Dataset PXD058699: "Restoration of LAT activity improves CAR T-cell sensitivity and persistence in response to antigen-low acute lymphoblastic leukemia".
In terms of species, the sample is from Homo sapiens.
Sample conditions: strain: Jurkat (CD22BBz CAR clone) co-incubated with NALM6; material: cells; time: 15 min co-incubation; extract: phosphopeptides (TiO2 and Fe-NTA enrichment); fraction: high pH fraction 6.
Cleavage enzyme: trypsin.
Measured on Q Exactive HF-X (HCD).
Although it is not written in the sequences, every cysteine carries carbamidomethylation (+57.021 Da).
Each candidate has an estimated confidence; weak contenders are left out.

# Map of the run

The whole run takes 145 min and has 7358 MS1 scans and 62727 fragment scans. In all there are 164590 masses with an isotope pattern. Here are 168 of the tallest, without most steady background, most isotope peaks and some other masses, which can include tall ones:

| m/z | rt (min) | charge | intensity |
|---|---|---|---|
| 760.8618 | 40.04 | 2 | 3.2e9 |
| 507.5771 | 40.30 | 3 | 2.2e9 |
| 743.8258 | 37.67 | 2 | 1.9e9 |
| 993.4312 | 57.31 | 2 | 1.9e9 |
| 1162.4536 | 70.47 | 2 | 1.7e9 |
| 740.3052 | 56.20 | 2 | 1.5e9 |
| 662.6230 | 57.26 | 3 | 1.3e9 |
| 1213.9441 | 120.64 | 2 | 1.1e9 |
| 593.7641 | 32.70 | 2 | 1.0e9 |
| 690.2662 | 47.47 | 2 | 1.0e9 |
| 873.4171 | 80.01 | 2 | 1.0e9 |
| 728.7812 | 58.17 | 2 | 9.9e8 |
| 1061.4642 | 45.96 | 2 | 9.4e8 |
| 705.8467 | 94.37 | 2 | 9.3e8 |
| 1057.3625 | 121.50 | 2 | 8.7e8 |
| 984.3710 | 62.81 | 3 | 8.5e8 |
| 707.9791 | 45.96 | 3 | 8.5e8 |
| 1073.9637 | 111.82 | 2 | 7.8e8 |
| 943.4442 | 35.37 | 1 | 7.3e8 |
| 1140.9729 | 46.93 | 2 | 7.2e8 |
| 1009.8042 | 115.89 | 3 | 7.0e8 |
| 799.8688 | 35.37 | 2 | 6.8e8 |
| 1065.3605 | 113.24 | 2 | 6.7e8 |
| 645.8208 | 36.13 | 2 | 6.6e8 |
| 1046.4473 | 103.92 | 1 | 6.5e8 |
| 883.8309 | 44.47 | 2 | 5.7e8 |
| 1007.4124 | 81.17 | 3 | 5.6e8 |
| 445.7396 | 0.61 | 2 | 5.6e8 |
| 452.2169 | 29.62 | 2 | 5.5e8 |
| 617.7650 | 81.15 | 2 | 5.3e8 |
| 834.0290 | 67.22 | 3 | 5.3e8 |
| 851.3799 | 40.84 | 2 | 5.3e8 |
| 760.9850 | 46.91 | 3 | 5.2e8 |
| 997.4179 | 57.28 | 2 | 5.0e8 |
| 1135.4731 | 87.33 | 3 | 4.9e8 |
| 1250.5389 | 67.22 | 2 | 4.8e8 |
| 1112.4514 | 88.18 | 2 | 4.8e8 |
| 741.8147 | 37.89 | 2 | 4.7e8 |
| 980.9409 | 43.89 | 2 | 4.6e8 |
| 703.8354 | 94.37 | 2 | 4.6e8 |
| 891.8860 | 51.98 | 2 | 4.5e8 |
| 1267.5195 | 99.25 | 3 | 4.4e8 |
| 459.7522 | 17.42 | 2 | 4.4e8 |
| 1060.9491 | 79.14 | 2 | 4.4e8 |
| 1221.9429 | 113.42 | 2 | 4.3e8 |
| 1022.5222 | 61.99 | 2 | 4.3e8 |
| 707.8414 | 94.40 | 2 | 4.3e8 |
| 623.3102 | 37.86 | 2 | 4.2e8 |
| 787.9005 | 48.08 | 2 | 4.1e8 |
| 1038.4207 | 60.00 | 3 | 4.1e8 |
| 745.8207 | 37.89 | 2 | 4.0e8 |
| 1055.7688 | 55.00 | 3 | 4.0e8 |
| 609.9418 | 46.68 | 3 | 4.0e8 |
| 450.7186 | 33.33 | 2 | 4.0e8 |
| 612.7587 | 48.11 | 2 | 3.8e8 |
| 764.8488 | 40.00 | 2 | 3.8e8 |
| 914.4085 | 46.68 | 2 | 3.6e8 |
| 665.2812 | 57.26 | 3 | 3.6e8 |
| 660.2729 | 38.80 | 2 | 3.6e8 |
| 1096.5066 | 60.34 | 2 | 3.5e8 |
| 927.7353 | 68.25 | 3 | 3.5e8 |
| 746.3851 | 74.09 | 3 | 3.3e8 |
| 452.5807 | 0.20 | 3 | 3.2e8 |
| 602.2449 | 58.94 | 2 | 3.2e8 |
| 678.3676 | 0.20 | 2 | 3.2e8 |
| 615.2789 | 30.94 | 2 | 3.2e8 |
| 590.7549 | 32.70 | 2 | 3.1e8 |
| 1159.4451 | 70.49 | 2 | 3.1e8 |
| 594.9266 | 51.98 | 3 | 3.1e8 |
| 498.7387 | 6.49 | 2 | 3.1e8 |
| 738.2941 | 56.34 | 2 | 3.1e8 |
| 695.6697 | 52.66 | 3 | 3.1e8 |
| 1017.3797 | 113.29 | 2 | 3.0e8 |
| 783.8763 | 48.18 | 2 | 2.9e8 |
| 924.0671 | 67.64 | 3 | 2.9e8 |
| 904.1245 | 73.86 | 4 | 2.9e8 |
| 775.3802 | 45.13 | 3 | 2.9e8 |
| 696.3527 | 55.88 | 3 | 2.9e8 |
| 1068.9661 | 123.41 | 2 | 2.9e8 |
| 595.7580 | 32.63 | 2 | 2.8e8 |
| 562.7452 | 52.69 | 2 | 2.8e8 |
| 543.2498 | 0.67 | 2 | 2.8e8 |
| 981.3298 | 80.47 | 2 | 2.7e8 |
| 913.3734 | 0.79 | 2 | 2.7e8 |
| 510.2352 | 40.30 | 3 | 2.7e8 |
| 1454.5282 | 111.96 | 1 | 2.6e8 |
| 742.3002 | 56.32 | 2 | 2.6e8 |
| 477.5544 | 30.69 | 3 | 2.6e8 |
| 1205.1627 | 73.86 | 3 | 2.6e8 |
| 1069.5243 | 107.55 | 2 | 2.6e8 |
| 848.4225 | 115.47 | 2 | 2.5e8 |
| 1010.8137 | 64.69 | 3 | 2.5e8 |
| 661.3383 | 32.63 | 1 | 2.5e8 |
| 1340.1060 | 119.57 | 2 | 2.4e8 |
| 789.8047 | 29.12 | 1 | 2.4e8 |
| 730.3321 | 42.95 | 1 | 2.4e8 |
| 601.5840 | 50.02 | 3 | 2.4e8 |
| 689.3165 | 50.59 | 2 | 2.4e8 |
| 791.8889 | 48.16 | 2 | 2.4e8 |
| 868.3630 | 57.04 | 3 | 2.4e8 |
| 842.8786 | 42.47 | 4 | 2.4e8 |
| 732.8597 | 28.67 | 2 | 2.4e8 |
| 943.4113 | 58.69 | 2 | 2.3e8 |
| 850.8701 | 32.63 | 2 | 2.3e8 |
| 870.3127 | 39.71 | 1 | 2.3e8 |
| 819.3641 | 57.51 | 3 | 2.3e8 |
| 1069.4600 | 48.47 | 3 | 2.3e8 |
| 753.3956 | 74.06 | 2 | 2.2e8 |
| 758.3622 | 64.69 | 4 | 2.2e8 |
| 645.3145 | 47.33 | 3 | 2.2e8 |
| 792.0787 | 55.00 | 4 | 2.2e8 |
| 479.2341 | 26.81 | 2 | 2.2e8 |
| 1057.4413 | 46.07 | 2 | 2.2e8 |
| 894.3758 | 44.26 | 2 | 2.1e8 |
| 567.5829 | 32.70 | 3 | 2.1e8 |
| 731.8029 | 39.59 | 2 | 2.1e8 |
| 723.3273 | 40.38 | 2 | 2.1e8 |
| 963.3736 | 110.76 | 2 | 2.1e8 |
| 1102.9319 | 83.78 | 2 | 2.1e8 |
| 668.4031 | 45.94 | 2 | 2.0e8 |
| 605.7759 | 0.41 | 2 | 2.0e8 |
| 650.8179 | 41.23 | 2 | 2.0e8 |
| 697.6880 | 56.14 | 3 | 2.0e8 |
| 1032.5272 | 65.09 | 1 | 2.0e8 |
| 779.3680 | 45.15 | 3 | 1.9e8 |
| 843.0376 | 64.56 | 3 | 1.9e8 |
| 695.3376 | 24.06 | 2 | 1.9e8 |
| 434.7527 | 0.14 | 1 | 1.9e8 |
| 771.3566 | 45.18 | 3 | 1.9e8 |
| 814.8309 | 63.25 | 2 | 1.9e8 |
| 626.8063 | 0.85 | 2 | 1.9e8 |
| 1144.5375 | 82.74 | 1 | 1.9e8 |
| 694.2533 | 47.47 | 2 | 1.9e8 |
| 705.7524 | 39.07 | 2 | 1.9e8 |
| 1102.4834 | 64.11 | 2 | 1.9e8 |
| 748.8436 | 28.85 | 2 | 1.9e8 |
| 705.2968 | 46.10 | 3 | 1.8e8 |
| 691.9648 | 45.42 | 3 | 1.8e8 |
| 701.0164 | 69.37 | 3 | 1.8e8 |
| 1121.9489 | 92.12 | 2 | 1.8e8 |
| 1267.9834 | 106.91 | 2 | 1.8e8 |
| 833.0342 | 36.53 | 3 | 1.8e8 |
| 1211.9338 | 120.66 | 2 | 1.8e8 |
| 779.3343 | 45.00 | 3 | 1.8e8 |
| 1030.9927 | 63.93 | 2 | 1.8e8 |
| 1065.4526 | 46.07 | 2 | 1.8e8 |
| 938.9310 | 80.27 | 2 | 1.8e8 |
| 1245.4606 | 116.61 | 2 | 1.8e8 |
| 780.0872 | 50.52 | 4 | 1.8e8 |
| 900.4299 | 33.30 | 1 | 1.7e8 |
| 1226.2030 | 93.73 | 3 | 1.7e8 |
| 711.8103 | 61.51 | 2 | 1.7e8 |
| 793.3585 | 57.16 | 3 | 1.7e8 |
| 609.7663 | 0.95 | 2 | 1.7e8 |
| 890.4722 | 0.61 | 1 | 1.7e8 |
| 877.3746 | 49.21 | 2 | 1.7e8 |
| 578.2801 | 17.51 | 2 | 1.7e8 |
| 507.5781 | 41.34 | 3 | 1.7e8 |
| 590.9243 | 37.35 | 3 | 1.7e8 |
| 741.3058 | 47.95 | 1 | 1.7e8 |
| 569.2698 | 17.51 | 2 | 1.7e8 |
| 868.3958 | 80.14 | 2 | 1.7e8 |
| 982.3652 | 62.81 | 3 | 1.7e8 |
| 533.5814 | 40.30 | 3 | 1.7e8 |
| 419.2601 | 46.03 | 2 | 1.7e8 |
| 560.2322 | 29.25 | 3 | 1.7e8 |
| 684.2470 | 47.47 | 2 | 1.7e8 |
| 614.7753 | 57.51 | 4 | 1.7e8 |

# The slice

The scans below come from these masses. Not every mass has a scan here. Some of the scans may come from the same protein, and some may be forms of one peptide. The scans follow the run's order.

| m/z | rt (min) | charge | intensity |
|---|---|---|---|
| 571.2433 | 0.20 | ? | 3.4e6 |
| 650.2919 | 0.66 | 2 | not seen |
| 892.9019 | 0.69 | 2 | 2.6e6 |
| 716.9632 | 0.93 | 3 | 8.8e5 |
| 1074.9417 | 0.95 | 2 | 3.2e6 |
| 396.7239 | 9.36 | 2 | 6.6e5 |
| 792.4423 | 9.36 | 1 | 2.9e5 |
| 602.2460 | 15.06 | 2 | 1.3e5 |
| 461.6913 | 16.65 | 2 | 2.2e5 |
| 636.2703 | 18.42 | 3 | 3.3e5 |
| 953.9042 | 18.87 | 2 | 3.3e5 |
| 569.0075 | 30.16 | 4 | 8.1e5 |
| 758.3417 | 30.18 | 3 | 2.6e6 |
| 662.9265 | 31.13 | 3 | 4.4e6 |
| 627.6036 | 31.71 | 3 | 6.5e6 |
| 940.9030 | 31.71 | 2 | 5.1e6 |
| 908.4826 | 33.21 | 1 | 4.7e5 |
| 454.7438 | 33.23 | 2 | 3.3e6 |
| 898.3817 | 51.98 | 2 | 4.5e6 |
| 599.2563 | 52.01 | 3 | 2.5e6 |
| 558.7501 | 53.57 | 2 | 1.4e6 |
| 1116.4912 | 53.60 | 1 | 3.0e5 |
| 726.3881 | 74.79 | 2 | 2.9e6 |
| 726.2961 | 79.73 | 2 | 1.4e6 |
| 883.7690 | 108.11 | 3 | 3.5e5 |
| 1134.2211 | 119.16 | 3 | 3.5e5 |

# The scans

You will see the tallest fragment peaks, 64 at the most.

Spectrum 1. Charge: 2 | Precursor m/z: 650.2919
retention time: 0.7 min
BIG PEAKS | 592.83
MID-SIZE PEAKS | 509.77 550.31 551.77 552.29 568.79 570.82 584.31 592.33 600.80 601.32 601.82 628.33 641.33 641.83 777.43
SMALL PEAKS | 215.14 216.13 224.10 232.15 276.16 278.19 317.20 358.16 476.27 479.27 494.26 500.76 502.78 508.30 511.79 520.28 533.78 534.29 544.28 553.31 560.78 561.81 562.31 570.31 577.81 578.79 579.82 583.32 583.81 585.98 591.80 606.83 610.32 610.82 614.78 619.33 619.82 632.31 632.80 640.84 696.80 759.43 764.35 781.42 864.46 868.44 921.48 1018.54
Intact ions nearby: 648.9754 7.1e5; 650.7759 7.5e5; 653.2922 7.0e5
Call: NS[+79.9663]PGSQVASNPR[+6.0201] [99%]
Protein: 5'-3' exoribonuclease 2 (XRN2, Q9H0D6)
Fragment assignments:
278.19,y2
479.27,y4
550.31,y5
777.43,y7
864.46,y8
921.48,y9
1018.54,y10
509.77,y10++
759.43,y7-H2O
500.76,y10-H2O++
544.28,y11-H3PO4++

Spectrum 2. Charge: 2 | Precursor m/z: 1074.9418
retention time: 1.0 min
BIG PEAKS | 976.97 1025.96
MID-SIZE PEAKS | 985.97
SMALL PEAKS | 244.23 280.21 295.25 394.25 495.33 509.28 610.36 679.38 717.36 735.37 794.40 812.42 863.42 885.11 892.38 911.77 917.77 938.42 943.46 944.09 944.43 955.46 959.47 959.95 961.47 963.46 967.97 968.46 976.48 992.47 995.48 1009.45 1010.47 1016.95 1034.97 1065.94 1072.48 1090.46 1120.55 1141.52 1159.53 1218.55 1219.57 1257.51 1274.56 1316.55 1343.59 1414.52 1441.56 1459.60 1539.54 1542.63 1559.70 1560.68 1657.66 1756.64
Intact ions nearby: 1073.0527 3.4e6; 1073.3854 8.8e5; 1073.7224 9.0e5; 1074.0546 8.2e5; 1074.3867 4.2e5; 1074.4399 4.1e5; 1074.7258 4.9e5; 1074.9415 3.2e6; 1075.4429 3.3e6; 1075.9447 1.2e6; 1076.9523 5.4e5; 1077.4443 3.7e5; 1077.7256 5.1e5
Call: R[+6.0201]K[+4.0251]AEDS[+79.9663]DS[+79.9663]EPEPEDNVR[+6.0201] [99%]
Protein: 5'-3' exoribonuclease 2 (XRN2, Q9H0D6)
Fragment assignments:
280.21,y2
394.25,y3
509.28,y4
735.37,y6
961.47,y8
1257.51,y10
1539.54,y12
295.25,b2
495.33,b4
610.36,b5
892.38,b7
1414.52,b11
717.36,y6-H2O
943.46,y8-H2O
1159.53,y10-H3PO4
1274.56,y11-H3PO4
1441.56,y12-H3PO4
679.38,b6-H3PO4
794.40,b7-H3PO4
1316.55,b11-H3PO4
1542.63,b13-H3PO4
1657.66,b14-H3PO4
1025.96,parent-H3PO4++
1065.94,parent-H2O++

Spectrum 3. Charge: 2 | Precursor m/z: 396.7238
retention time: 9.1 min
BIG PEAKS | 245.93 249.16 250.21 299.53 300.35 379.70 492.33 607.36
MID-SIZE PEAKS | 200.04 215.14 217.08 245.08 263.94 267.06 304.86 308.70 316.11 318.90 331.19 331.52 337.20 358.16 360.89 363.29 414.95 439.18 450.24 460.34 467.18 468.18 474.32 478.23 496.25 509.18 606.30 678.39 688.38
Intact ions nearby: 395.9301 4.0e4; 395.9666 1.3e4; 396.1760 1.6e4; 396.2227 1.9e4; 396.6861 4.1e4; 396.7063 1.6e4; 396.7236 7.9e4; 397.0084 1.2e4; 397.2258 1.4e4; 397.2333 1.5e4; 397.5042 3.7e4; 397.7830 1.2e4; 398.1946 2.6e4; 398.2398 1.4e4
Call: NADELVK[+4.0251] [99%]
Protein: T-complex protein 1 subunit alpha (TCP1, P17987)
Fragment assignments:
250.21,y2
363.29,y3
492.33,y4
607.36,y5
678.39,y6
474.32,y4-H2O
331.19,y6-NH3++
316.11,internal ADE
358.16,internal DEL

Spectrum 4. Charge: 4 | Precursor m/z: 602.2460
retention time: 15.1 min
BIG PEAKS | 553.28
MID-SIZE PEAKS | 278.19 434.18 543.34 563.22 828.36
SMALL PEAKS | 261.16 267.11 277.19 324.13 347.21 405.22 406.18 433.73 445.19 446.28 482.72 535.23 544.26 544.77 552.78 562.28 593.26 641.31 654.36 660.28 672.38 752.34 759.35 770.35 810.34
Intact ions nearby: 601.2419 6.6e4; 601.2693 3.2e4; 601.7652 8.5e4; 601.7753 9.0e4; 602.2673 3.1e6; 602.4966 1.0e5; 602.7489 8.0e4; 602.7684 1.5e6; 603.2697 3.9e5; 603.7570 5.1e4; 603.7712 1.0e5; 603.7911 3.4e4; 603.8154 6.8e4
Call: no reliable match

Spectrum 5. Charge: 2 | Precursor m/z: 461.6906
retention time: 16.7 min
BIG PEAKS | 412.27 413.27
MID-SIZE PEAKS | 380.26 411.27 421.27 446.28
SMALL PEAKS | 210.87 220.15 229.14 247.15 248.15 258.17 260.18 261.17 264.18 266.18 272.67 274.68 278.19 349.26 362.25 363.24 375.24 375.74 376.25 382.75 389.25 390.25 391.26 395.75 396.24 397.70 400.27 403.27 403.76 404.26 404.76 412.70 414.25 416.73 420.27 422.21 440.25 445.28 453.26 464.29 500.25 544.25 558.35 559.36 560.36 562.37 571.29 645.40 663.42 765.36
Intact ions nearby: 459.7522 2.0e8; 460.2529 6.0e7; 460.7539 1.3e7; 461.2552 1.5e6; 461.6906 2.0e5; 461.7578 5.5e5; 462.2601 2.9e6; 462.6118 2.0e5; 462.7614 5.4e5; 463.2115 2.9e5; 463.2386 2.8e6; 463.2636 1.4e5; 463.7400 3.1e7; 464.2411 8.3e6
Call: no reliable match

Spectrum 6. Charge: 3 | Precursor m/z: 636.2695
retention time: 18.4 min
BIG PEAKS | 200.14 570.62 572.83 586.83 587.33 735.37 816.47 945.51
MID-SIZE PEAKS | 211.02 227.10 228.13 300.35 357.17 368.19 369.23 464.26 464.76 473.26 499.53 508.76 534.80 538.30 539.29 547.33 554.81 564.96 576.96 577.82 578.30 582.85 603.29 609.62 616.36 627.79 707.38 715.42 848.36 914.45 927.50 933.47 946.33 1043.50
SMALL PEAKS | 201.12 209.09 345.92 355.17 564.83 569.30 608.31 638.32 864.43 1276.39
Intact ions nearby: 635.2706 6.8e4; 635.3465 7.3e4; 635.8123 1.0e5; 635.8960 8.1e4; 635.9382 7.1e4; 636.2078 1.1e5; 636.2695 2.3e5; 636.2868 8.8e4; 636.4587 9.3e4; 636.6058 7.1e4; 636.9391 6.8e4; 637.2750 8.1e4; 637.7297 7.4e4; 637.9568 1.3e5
Call: K[+4.0251]AEDS[+79.9663]DSEPEPEDNVR[+6.0201] [35%]; alternatively K[+4.0251]AEDSDS[+79.9663]EPEPEDNVR[+6.0201] [20%]
The site of the modification is ambiguous.
Protein: 5'-3' exoribonuclease 2 (XRN2, Q9H0D6), if the peptide is right
Fragment assignments (first sequence):
638.32,y5
735.37,y6
368.19,y6++
864.43,y7
946.33,b8
848.36,b8-H3PO4

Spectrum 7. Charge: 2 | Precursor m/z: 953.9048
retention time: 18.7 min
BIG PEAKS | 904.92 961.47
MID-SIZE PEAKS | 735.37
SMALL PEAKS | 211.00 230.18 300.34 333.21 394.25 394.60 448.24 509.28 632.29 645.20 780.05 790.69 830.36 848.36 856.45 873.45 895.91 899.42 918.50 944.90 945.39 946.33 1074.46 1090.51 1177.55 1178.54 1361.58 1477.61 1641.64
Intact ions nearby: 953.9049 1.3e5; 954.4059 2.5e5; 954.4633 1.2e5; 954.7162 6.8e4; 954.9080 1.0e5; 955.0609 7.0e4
Compared with scan 2, the neutral mass is about 242.07 Da lighter. Recurring here: that scan's y3, y4, y6 and y8.
Call: K[+4.0251]AEDS[+79.9663]DSEPEPEDNVR[+6.0201] [98%]
Protein: 5'-3' exoribonuclease 2 (XRN2, Q9H0D6)
Fragment assignments:
394.25,y3
509.28,y4
735.37,y6
961.47,y8
1090.51,y9
1177.55,y10
333.21,b3
448.24,b4
946.33,b8
1361.58,y12-H3PO4
632.29,b6-H3PO4
848.36,b8-H3PO4
1074.46,b10-H3PO4
904.92,parent-H3PO4++
944.90,parent-H2O++
945.39,parent-NH3++

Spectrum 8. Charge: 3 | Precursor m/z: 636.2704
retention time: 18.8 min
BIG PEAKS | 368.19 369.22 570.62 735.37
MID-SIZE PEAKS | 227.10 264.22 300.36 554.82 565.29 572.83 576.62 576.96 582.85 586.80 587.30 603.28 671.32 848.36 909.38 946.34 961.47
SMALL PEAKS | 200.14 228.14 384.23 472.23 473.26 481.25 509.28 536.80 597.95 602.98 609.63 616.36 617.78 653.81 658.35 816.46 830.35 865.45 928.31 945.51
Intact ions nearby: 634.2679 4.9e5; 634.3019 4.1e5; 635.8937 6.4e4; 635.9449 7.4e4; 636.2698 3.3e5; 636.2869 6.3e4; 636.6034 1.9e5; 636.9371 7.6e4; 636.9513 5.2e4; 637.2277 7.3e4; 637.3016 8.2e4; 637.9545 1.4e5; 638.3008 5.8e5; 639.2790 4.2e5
Call: K[+4.0251]AEDS[+79.9663]DSEPEPEDNVR[+6.0201] [40%]; alternatively K[+4.0251]AEDSDS[+79.9663]EPEPEDNVR[+6.0201] [10%]
The site of the modification is ambiguous.
Protein: 5'-3' exoribonuclease 2 (XRN2, Q9H0D6), if the peptide is right
Fragment assignments (first sequence):
509.28,y4
735.37,y6
368.19,y6++
961.47,y8
481.25,y8++
946.34,b8
472.23,y8-H2O++
848.36,b8-H3PO4
928.31,b8-H2O

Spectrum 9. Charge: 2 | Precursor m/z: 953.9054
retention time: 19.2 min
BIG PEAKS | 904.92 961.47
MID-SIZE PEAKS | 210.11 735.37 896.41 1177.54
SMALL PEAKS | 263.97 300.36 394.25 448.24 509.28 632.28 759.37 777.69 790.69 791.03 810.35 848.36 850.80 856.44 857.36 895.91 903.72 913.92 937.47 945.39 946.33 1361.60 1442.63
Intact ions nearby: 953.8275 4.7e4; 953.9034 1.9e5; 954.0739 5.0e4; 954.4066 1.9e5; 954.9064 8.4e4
Same precursor as scan 7 and at about the same time. Recurring here: that scan's b4, b8, y3, y4, y6, y8 and y10.
Call: K[+4.0251]AEDS[+79.9663]DSEPEPEDNVR[+6.0201] [90%]
Protein: 5'-3' exoribonuclease 2 (XRN2, Q9H0D6)
Fragment assignments:
394.25,y3
509.28,y4
735.37,y6
961.47,y8
1177.54,y10
448.24,b4
946.33,b8
1361.60,y12-H3PO4
632.28,b6-H3PO4
848.36,b8-H3PO4
904.92,parent-H3PO4++
945.39,parent-NH3++

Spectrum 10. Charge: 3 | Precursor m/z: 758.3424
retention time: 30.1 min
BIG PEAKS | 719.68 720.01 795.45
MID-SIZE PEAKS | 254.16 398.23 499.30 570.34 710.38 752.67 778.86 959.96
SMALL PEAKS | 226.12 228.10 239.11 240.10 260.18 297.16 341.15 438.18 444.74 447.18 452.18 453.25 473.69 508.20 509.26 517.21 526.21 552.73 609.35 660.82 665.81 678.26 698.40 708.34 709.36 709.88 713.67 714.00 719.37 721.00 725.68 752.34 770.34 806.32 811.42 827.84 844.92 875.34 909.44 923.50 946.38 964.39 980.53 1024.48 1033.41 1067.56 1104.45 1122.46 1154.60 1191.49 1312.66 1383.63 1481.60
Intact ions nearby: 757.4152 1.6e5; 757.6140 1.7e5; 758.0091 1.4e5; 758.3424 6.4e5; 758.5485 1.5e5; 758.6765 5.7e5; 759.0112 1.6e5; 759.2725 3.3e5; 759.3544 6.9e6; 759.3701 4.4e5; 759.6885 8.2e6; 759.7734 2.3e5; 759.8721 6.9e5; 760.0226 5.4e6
Call: QQTEK[+4.0251]PES[+79.9663]EDEWER[+6.0201]TER[+6.0201] [90%]
Protein: Pre-mRNA-splicing factor ATP-dependent RNA helicase DHX16 (DHX16, O60231)
Fragment assignments:
444.74,y6++
509.26,y7++
827.84,y12++
665.81,y10-H3PO4++
778.86,y12-H3PO4++
844.92,y13-H3PO4++
909.44,y14-H3PO4++
959.96,y15-H3PO4++
239.11,b2-H2O
240.10,b2-NH3
341.15,b3-NH3
725.68,parent-H3PO4+++
752.34,parent-H2O+++
752.67,parent-NH3+++

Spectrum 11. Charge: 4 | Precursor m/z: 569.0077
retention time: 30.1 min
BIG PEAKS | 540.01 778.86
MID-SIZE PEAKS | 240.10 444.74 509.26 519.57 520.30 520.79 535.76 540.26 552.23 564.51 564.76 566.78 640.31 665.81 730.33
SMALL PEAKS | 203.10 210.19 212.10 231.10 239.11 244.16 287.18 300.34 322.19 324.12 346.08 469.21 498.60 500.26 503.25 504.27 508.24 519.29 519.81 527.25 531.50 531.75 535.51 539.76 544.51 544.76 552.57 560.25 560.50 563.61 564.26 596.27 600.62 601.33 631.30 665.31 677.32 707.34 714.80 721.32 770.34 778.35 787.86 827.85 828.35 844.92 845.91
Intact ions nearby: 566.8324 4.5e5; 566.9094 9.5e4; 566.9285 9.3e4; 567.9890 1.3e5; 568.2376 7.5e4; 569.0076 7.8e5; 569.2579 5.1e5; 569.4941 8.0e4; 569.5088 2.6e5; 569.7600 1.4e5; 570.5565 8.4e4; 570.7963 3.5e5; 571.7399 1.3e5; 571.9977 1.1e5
Same neutral mass as scan 10, in a different charge state and at about the same time. The peaks in common include scan 10's y6++, y7++ and y12++.
Call: QQTEK[+4.0251]PES[+79.9663]EDEWER[+6.0201]TER[+6.0201] [99%]
Protein: Pre-mRNA-splicing factor ATP-dependent RNA helicase DHX16 (DHX16, O60231)
Fragment assignments:
287.18,y4++
444.74,y6++
509.26,y7++
566.78,y8++
631.30,y9++
714.80,y10++
827.85,y12++
552.23,y12+++
596.27,y13+++
500.26,y7-H2O++
665.81,y10-H3PO4++
730.33,y11-H3PO4++
778.86,y12-H3PO4++
844.92,y13-H3PO4++
239.11,b2-H2O
240.10,b2-NH3
469.21,b4-H2O
601.33,b5-H2O
544.51,parent-H3PO4++++
564.51,parent-H2O++++
564.76,parent-NH3++++
203.10,internal TE-CO
231.10,internal TE
544.76,parent-H3PO4++++ iso1
828.35,y12++ iso1

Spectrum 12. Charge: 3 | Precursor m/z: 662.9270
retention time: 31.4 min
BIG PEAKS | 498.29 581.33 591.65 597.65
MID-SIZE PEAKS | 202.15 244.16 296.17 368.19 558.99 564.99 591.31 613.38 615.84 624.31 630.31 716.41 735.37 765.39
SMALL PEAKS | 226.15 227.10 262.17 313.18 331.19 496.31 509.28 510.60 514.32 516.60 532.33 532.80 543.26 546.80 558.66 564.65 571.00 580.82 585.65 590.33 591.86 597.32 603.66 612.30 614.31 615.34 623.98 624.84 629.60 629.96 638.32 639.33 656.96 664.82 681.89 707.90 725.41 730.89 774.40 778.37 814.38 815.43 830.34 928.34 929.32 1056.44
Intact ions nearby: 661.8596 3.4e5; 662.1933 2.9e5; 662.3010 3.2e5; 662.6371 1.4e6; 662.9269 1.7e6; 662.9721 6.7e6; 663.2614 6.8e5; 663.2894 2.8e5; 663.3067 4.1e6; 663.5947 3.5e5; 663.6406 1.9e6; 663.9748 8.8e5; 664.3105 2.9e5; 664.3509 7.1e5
Call: K[+4.0251]AEDS[+79.9663]DS[+79.9663]EPEPEDNVR[+6.0201] [70%]
Protein: 5'-3' exoribonuclease 2 (XRN2, Q9H0D6), if the peptide is right
Fragment assignments:
509.28,y4
638.32,y5
735.37,y6
368.19,y6++
928.34,b8-H3PO4

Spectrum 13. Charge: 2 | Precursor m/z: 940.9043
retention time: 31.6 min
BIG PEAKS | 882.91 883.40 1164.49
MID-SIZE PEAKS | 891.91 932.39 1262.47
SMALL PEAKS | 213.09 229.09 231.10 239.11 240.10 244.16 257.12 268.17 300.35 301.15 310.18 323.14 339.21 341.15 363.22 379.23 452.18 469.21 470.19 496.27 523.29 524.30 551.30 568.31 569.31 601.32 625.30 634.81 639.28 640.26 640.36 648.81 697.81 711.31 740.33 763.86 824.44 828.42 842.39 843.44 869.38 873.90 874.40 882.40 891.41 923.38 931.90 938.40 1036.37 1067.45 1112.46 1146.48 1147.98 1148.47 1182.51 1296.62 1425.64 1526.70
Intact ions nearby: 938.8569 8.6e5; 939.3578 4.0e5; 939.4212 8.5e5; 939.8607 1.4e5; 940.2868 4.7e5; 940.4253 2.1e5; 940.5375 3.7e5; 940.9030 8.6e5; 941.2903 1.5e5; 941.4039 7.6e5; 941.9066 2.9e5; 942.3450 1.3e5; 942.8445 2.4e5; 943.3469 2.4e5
Call: QQTEK[+4.0251]PES[+79.9663]EDEWER[+6.0201] [99%]
Protein: Pre-mRNA-splicing factor ATP-dependent RNA helicase DHX16 (DHX16, O60231)
Fragment assignments:
310.18,y2
496.27,y3
625.30,y4
740.33,y5
869.38,y6
1036.37,y7
1262.47,y9
697.81,y10++
257.12,b2
938.40,y7-H3PO4
1067.45,y8-H3PO4
1164.49,y9-H3PO4
1296.62,y10-H3PO4
648.81,y10-H3PO4++
1425.64,y11-H3PO4
1526.70,y12-H3PO4
763.86,y12-H3PO4++
239.11,b2-H2O
240.10,b2-NH3
341.15,b3-NH3
469.21,b4-H2O
470.19,b4-NH3
601.32,b5-H2O
828.42,b7-NH3
891.91,parent-H3PO4++
931.90,parent-H2O++
932.39,parent-NH3++
213.09,internal TE-H2O
231.10,internal TE
363.22,internal TEK[+4.0251]

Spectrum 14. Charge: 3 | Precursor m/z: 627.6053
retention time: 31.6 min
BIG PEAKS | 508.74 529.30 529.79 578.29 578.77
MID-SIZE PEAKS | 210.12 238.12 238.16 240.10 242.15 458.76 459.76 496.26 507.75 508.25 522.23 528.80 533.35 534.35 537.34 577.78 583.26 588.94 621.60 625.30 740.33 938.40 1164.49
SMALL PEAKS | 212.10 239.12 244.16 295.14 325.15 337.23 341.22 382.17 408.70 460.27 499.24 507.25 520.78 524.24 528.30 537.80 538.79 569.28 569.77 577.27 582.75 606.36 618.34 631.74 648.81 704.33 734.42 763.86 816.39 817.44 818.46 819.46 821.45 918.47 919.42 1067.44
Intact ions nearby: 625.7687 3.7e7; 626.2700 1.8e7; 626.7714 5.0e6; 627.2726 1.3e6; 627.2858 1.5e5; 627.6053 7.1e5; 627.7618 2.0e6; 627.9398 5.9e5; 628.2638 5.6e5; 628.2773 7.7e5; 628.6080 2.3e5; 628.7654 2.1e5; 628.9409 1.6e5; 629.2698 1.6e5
The same neutral mass as scan 13, in a different charge state and at about the same time. Shared peaks include that scan's y3, y4 and y5.
Call: QQTEK[+4.0251]PES[+79.9663]EDEWER[+6.0201] [99%]
Protein: Pre-mRNA-splicing factor ATP-dependent RNA helicase DHX16 (DHX16, O60231)
Fragment assignments:
496.26,y3
625.30,y4
740.33,y5
631.74,y9++
938.40,y7-H3PO4
1067.44,y8-H3PO4
1164.49,y9-H3PO4
582.75,y9-H3PO4++
648.81,y10-H3PO4++
763.86,y12-H3PO4++
239.12,b2-H2O
240.10,b2-NH3
621.60,parent-H2O+++

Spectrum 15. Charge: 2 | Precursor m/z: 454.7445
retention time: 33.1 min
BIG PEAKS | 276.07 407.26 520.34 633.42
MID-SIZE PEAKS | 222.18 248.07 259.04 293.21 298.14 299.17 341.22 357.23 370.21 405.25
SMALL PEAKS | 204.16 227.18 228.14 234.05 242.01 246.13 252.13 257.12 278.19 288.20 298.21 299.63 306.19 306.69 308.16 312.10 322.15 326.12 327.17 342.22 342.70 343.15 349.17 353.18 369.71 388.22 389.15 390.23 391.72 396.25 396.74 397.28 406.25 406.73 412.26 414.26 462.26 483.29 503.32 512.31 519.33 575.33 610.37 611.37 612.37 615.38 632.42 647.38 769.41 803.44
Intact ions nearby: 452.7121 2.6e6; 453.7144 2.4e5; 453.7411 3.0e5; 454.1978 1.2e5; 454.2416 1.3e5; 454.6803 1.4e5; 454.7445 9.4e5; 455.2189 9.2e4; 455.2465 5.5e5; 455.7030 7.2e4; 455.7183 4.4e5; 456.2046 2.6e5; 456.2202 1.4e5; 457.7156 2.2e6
Call: DCLINAAK[+4.0251] [99%]
Protein: T-complex protein 1 subunit alpha (TCP1, P17987)
Fragment assignments:
222.18,y2
293.21,y3
407.26,y4
520.34,y5
633.42,y6
276.07,b2
389.15,b3
204.16,y2-H2O
390.23,y4-NH3
503.32,y5-NH3
248.07,a2
227.18,internal LI
228.14,internal IN
257.12,internal NAA
299.17,internal INA
341.22,internal LIN
370.21,internal INAA
412.26,internal LINA

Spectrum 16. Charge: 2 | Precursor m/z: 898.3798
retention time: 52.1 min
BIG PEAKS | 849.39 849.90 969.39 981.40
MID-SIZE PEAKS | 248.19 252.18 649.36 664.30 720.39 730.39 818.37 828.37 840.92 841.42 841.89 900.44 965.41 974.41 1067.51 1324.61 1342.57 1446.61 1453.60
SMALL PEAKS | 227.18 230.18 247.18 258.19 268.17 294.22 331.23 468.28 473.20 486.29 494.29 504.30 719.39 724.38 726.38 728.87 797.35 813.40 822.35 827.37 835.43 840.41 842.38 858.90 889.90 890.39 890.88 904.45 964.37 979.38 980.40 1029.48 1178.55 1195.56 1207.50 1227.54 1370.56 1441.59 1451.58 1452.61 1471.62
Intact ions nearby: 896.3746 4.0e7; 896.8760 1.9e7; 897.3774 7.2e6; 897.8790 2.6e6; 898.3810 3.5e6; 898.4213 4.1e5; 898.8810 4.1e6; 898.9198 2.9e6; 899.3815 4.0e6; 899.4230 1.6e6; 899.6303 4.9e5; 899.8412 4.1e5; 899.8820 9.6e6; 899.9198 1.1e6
Call: LLEDS[+79.9663]EESSEETVSR[+6.0201] [90%]
Protein: Pre-mRNA-splicing factor ATP-dependent RNA helicase DHX16 (DHX16, O60231)
Fragment assignments:
268.17,y2
468.28,y4
726.38,y6
813.40,y7
900.44,y8
1029.48,y9
227.18,b2
1227.54,y11-H3PO4
1342.57,y12-H3PO4
1471.62,y13-H3PO4
849.39,parent-H3PO4++
849.90,parent-H3PO4++ iso1

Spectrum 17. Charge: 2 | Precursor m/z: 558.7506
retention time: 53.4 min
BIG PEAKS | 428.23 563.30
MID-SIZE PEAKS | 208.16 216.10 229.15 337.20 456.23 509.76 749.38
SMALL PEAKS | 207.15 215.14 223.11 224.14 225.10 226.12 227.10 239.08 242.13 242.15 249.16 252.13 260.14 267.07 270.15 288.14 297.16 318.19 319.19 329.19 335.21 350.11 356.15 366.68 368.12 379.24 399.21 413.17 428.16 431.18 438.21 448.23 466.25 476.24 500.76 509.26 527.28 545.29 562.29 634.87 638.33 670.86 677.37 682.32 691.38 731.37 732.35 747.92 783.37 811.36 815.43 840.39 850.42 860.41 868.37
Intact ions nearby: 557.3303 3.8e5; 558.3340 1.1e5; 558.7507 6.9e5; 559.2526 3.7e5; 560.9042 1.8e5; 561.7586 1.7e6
Call: S[+79.9663]VTWPEEGK[+4.0251] [99%]
Protein: Serine/threonine-protein phosphatase 1 regulatory subunit 10 (PPP1R10, Q96QC0)
Fragment assignments:
208.16,y2
337.20,y3
466.25,y4
563.30,y5
749.38,y6
850.42,y7
267.07,b2
368.12,b3
319.19,y3-H2O
448.23,y4-H2O
545.29,y5-H2O
731.37,y6-H2O
732.35,y6-NH3
366.68,y6-NH3++
270.15,b3-H3PO4
350.11,b3-H2O
456.23,b4-H3PO4
682.32,b6-H3PO4
811.36,b7-H3PO4
239.08,a2
509.76,parent-H3PO4++
227.10,internal PE
260.14,internal TW-CO
288.14,internal TW
356.15,internal PEE
413.17,internal PEEG

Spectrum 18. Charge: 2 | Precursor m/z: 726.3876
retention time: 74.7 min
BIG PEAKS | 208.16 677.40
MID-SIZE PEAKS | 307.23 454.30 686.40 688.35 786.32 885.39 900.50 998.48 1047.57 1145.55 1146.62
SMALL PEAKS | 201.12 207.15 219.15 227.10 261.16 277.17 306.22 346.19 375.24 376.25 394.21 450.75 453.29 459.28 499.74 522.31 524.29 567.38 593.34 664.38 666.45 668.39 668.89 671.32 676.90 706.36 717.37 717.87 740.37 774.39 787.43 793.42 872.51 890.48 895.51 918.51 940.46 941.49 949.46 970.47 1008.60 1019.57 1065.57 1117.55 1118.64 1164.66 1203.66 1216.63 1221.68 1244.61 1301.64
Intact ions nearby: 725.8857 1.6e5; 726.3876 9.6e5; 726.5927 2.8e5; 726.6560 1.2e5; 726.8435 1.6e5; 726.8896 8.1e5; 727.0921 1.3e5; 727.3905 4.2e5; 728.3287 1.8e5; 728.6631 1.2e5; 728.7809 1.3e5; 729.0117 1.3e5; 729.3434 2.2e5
Call: R[+6.0201]NS[+79.9663]LGGDVLFVGK[+4.0251] [99%]
Protein: 5'-3' exoribonuclease 2 (XRN2, Q9H0D6)
Fragment assignments:
208.16,y2
307.23,y3
454.30,y4
567.38,y5
666.45,y6
1008.60,y10
277.17,b2
786.32,b7
885.39,b8
998.48,b9
499.74,b9++
1145.55,b10
1244.61,b11
1301.64,b12
346.19,b3-H3PO4
459.28,b4-H3PO4
688.35,b7-H3PO4
394.21,b8-H3PO4++
900.50,b9-H3PO4
450.75,b9-H3PO4++
1047.57,b10-H3PO4
524.29,b10-H3PO4++
1203.66,b12-H3PO4
1117.55,a10
677.40,parent-H3PO4++
717.87,parent-NH3++
261.16,internal LF

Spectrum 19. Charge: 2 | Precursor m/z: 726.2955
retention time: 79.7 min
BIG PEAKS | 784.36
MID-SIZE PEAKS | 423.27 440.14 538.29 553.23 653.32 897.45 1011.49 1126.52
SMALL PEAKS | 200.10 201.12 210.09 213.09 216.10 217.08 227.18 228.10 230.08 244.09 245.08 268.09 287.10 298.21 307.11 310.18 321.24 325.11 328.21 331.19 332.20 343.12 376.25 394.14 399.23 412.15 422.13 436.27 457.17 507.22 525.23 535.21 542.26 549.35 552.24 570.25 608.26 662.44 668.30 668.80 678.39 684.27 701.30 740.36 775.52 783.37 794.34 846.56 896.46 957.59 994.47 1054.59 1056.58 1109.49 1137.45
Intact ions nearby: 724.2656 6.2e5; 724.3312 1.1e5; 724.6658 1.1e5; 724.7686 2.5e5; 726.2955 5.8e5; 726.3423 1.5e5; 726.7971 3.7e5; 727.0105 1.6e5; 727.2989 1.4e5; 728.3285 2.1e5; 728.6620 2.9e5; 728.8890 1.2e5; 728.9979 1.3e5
Call: GS[+79.9663]TDNLMDDIER[+6.0201] [80%]; alternatively GST[+79.9663]DNLMDDIER[+6.0201] [15%]
The site of the modification is ambiguous.
Protein: T-complex protein 1 subunit theta (CCT8, P50990)
Fragment assignments (first sequence):
310.18,y2
423.27,y3
538.29,y4
653.32,y5
784.36,y6
897.45,y7
1011.49,y8
1126.52,y9
994.47,y8-NH3
1109.49,y9-NH3
228.10,b3-H3PO4
343.12,b4-H3PO4
457.17,b5-H3PO4
570.25,b6-H3PO4
701.30,b7-H3PO4
217.08,internal TD
230.08,internal DN

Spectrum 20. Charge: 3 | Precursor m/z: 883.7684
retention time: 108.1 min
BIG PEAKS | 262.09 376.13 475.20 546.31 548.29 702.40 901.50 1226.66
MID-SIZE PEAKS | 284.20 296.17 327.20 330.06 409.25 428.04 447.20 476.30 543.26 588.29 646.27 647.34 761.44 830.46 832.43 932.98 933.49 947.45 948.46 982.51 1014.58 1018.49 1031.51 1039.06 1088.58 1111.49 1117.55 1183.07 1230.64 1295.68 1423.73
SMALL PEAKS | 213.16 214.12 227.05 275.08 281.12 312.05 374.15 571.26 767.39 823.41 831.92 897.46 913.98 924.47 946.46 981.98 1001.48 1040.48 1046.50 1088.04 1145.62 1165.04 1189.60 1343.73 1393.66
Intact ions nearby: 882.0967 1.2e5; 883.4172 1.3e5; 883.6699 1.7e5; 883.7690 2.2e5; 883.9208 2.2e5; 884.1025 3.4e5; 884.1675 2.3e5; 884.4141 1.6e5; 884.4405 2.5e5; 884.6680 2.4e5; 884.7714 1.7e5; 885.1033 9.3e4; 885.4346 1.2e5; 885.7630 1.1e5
Call: TCNVLVALEQQS[+79.9663]PDIAQGVHLDR[+6.0201] [99%]
Protein: S-adenosylmethionine synthase isoform type-2 (MAT2A, P31153)
Fragment assignments:
296.17,y2
409.25,y3
546.31,y4
702.40,y6
830.46,y7
901.50,y8
1014.58,y9
1226.66,y11
1393.66,y12
946.46,y16++
981.98,y17++
1031.51,y18++
1088.04,y19++
262.09,b2
376.13,b3
475.20,b4
588.29,b5
1295.68,y12-H3PO4
1423.73,y13-H3PO4
897.46,y16-H3PO4++
932.98,y17-H3PO4++
1039.06,y19-H3PO4++
1145.62,y21-H3PO4++
982.51,b9-H2O
447.20,a4
213.16,internal VL
214.12,internal NV
275.08,internal CN
284.20,internal LVA
327.20,internal NVL
374.15,internal CNV

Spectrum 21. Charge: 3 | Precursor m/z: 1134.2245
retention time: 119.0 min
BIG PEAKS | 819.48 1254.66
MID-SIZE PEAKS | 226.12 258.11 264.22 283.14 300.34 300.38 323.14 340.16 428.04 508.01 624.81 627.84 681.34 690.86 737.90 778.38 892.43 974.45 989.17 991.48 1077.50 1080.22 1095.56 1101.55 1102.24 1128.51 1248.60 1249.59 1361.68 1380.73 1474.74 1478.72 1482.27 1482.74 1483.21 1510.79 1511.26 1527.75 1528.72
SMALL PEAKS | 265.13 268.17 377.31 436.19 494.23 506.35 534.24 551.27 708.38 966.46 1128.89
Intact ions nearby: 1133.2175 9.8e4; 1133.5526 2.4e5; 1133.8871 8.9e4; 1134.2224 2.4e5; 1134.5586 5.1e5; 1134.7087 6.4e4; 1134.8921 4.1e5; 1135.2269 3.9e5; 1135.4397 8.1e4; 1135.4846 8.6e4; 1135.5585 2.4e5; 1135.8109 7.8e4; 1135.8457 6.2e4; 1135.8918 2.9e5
Call: GPQGPGGGGINVQEILTSIM[+15.9949]GS[+79.9663]PNSHPSEELLK[+4.0251] [90%]
Protein: Serine/threonine-protein phosphatase 1 regulatory subunit 10 (PPP1R10, Q96QC0)
Fragment assignments:
264.22,y2
377.31,y3
506.35,y4
819.48,y7
1254.66,y11
627.84,y11++
1482.74,y28++
283.14,b3
340.16,b4
494.23,b6
551.27,b7
778.38,b10
892.43,b11
991.48,b12
1248.60,b14
1361.68,b15
1474.74,b16
1380.73,y13-H3PO4
690.86,y13-H3PO4++
1527.75,y14-H3PO4
1482.27,y29-H3PO4++
1510.79,y30-H3PO4++
265.13,b3-H2O
323.14,b4-NH3
1101.55,parent-H3PO4+++
226.12,internal PQ
258.11,internal QE
436.19,internal PNSH

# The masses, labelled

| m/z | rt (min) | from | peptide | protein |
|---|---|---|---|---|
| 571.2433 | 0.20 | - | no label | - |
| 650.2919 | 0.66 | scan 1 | NS[+79.9663]PGSQVASNPR[+6.0201] | XRN2 |
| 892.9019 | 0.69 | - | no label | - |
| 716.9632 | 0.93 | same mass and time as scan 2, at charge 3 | R[+6.0201]K[+4.0251]AEDS[+79.9663]DS[+79.9663]EPEPEDNVR[+6.0201] | XRN2 |
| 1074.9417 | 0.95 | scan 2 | R[+6.0201]K[+4.0251]AEDS[+79.9663]DS[+79.9663]EPEPEDNVR[+6.0201] | XRN2 |
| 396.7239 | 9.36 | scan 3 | NADELVK[+4.0251] | TCP1 |
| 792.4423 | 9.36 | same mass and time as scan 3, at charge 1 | NADELVK[+4.0251] | TCP1 |
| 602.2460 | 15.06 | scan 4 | no label | - |
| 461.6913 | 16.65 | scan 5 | no label | - |
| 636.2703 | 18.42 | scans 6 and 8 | K[+4.0251]AEDS[+79.9663]DSEPEPEDNVR[+6.0201] (only a guess) | XRN2, if the peptide is right |
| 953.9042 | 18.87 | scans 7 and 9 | K[+4.0251]AEDS[+79.9663]DSEPEPEDNVR[+6.0201] | XRN2 |
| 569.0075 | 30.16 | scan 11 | QQTEK[+4.0251]PES[+79.9663]EDEWER[+6.0201]TER[+6.0201] | DHX16 |
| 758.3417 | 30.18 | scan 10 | QQTEK[+4.0251]PES[+79.9663]EDEWER[+6.0201]TER[+6.0201] | DHX16 |
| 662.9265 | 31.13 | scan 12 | K[+4.0251]AEDS[+79.9663]DS[+79.9663]EPEPEDNVR[+6.0201] (uncertain) | XRN2, if the peptide is right |
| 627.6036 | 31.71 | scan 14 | QQTEK[+4.0251]PES[+79.9663]EDEWER[+6.0201] | DHX16 |
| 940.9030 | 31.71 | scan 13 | QQTEK[+4.0251]PES[+79.9663]EDEWER[+6.0201] | DHX16 |
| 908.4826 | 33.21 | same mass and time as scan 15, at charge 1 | DCLINAAK[+4.0251] | TCP1 |
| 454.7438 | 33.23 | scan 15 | DCLINAAK[+4.0251] | TCP1 |
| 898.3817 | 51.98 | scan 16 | LLEDS[+79.9663]EESSEETVSR[+6.0201] | DHX16 |
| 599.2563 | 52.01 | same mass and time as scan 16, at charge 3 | LLEDS[+79.9663]EESSEETVSR[+6.0201] | DHX16 |
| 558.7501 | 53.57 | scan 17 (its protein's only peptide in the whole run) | S[+79.9663]VTWPEEGK[+4.0251] | PPP1R10 (rests on one peptide) |
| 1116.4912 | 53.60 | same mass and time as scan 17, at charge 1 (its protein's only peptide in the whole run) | S[+79.9663]VTWPEEGK[+4.0251] | PPP1R10 (rests on one peptide) |
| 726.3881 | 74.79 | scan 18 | R[+6.0201]NS[+79.9663]LGGDVLFVGK[+4.0251] | XRN2 |
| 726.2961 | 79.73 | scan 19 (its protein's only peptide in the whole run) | GS[+79.9663]TDNLMDDIER[+6.0201] (site uncertain) | CCT8 (rests on one peptide) |
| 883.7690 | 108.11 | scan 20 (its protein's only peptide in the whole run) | TCNVLVALEQQS[+79.9663]PDIAQGVHLDR[+6.0201] | MAT2A (rests on one peptide) |
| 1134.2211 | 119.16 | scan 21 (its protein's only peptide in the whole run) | GPQGPGGGGINVQEILTSIM[+15.9949]GS[+79.9663]PNSHPSEELLK[+4.0251] | PPP1R10 (rests on one peptide) |

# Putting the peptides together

- Scans 1, 2, 7, 9 and 18: 4 peptides of 5'-3' exoribonuclease 2 (XRN2, Q9H0D6). These scans cover residues 447-458, 494-510 and 676-688 of its 950 residues. Scans 6, 8 and 12 may belong here too.
- Scans 3 and 15: 2 peptides of T-complex protein 1 subunit alpha (TCP1, P17987). These scans cover residues 103-109 and 146-153 of its 556 residues.
- Scans 10, 11, 13, 14 and 16: 3 peptides of Pre-mRNA-splicing factor ATP-dependent RNA helicase DHX16 (DHX16, O60231). These scans cover residues 99-113 and 153-169 of its 1041 residues.
- Scans 17 and 21: 2 peptides of Serine/threonine-protein phosphatase 1 regulatory subunit 10 (PPP1R10, Q96QC0). These scans cover residues 398-406 and 570-602 of its 940 residues.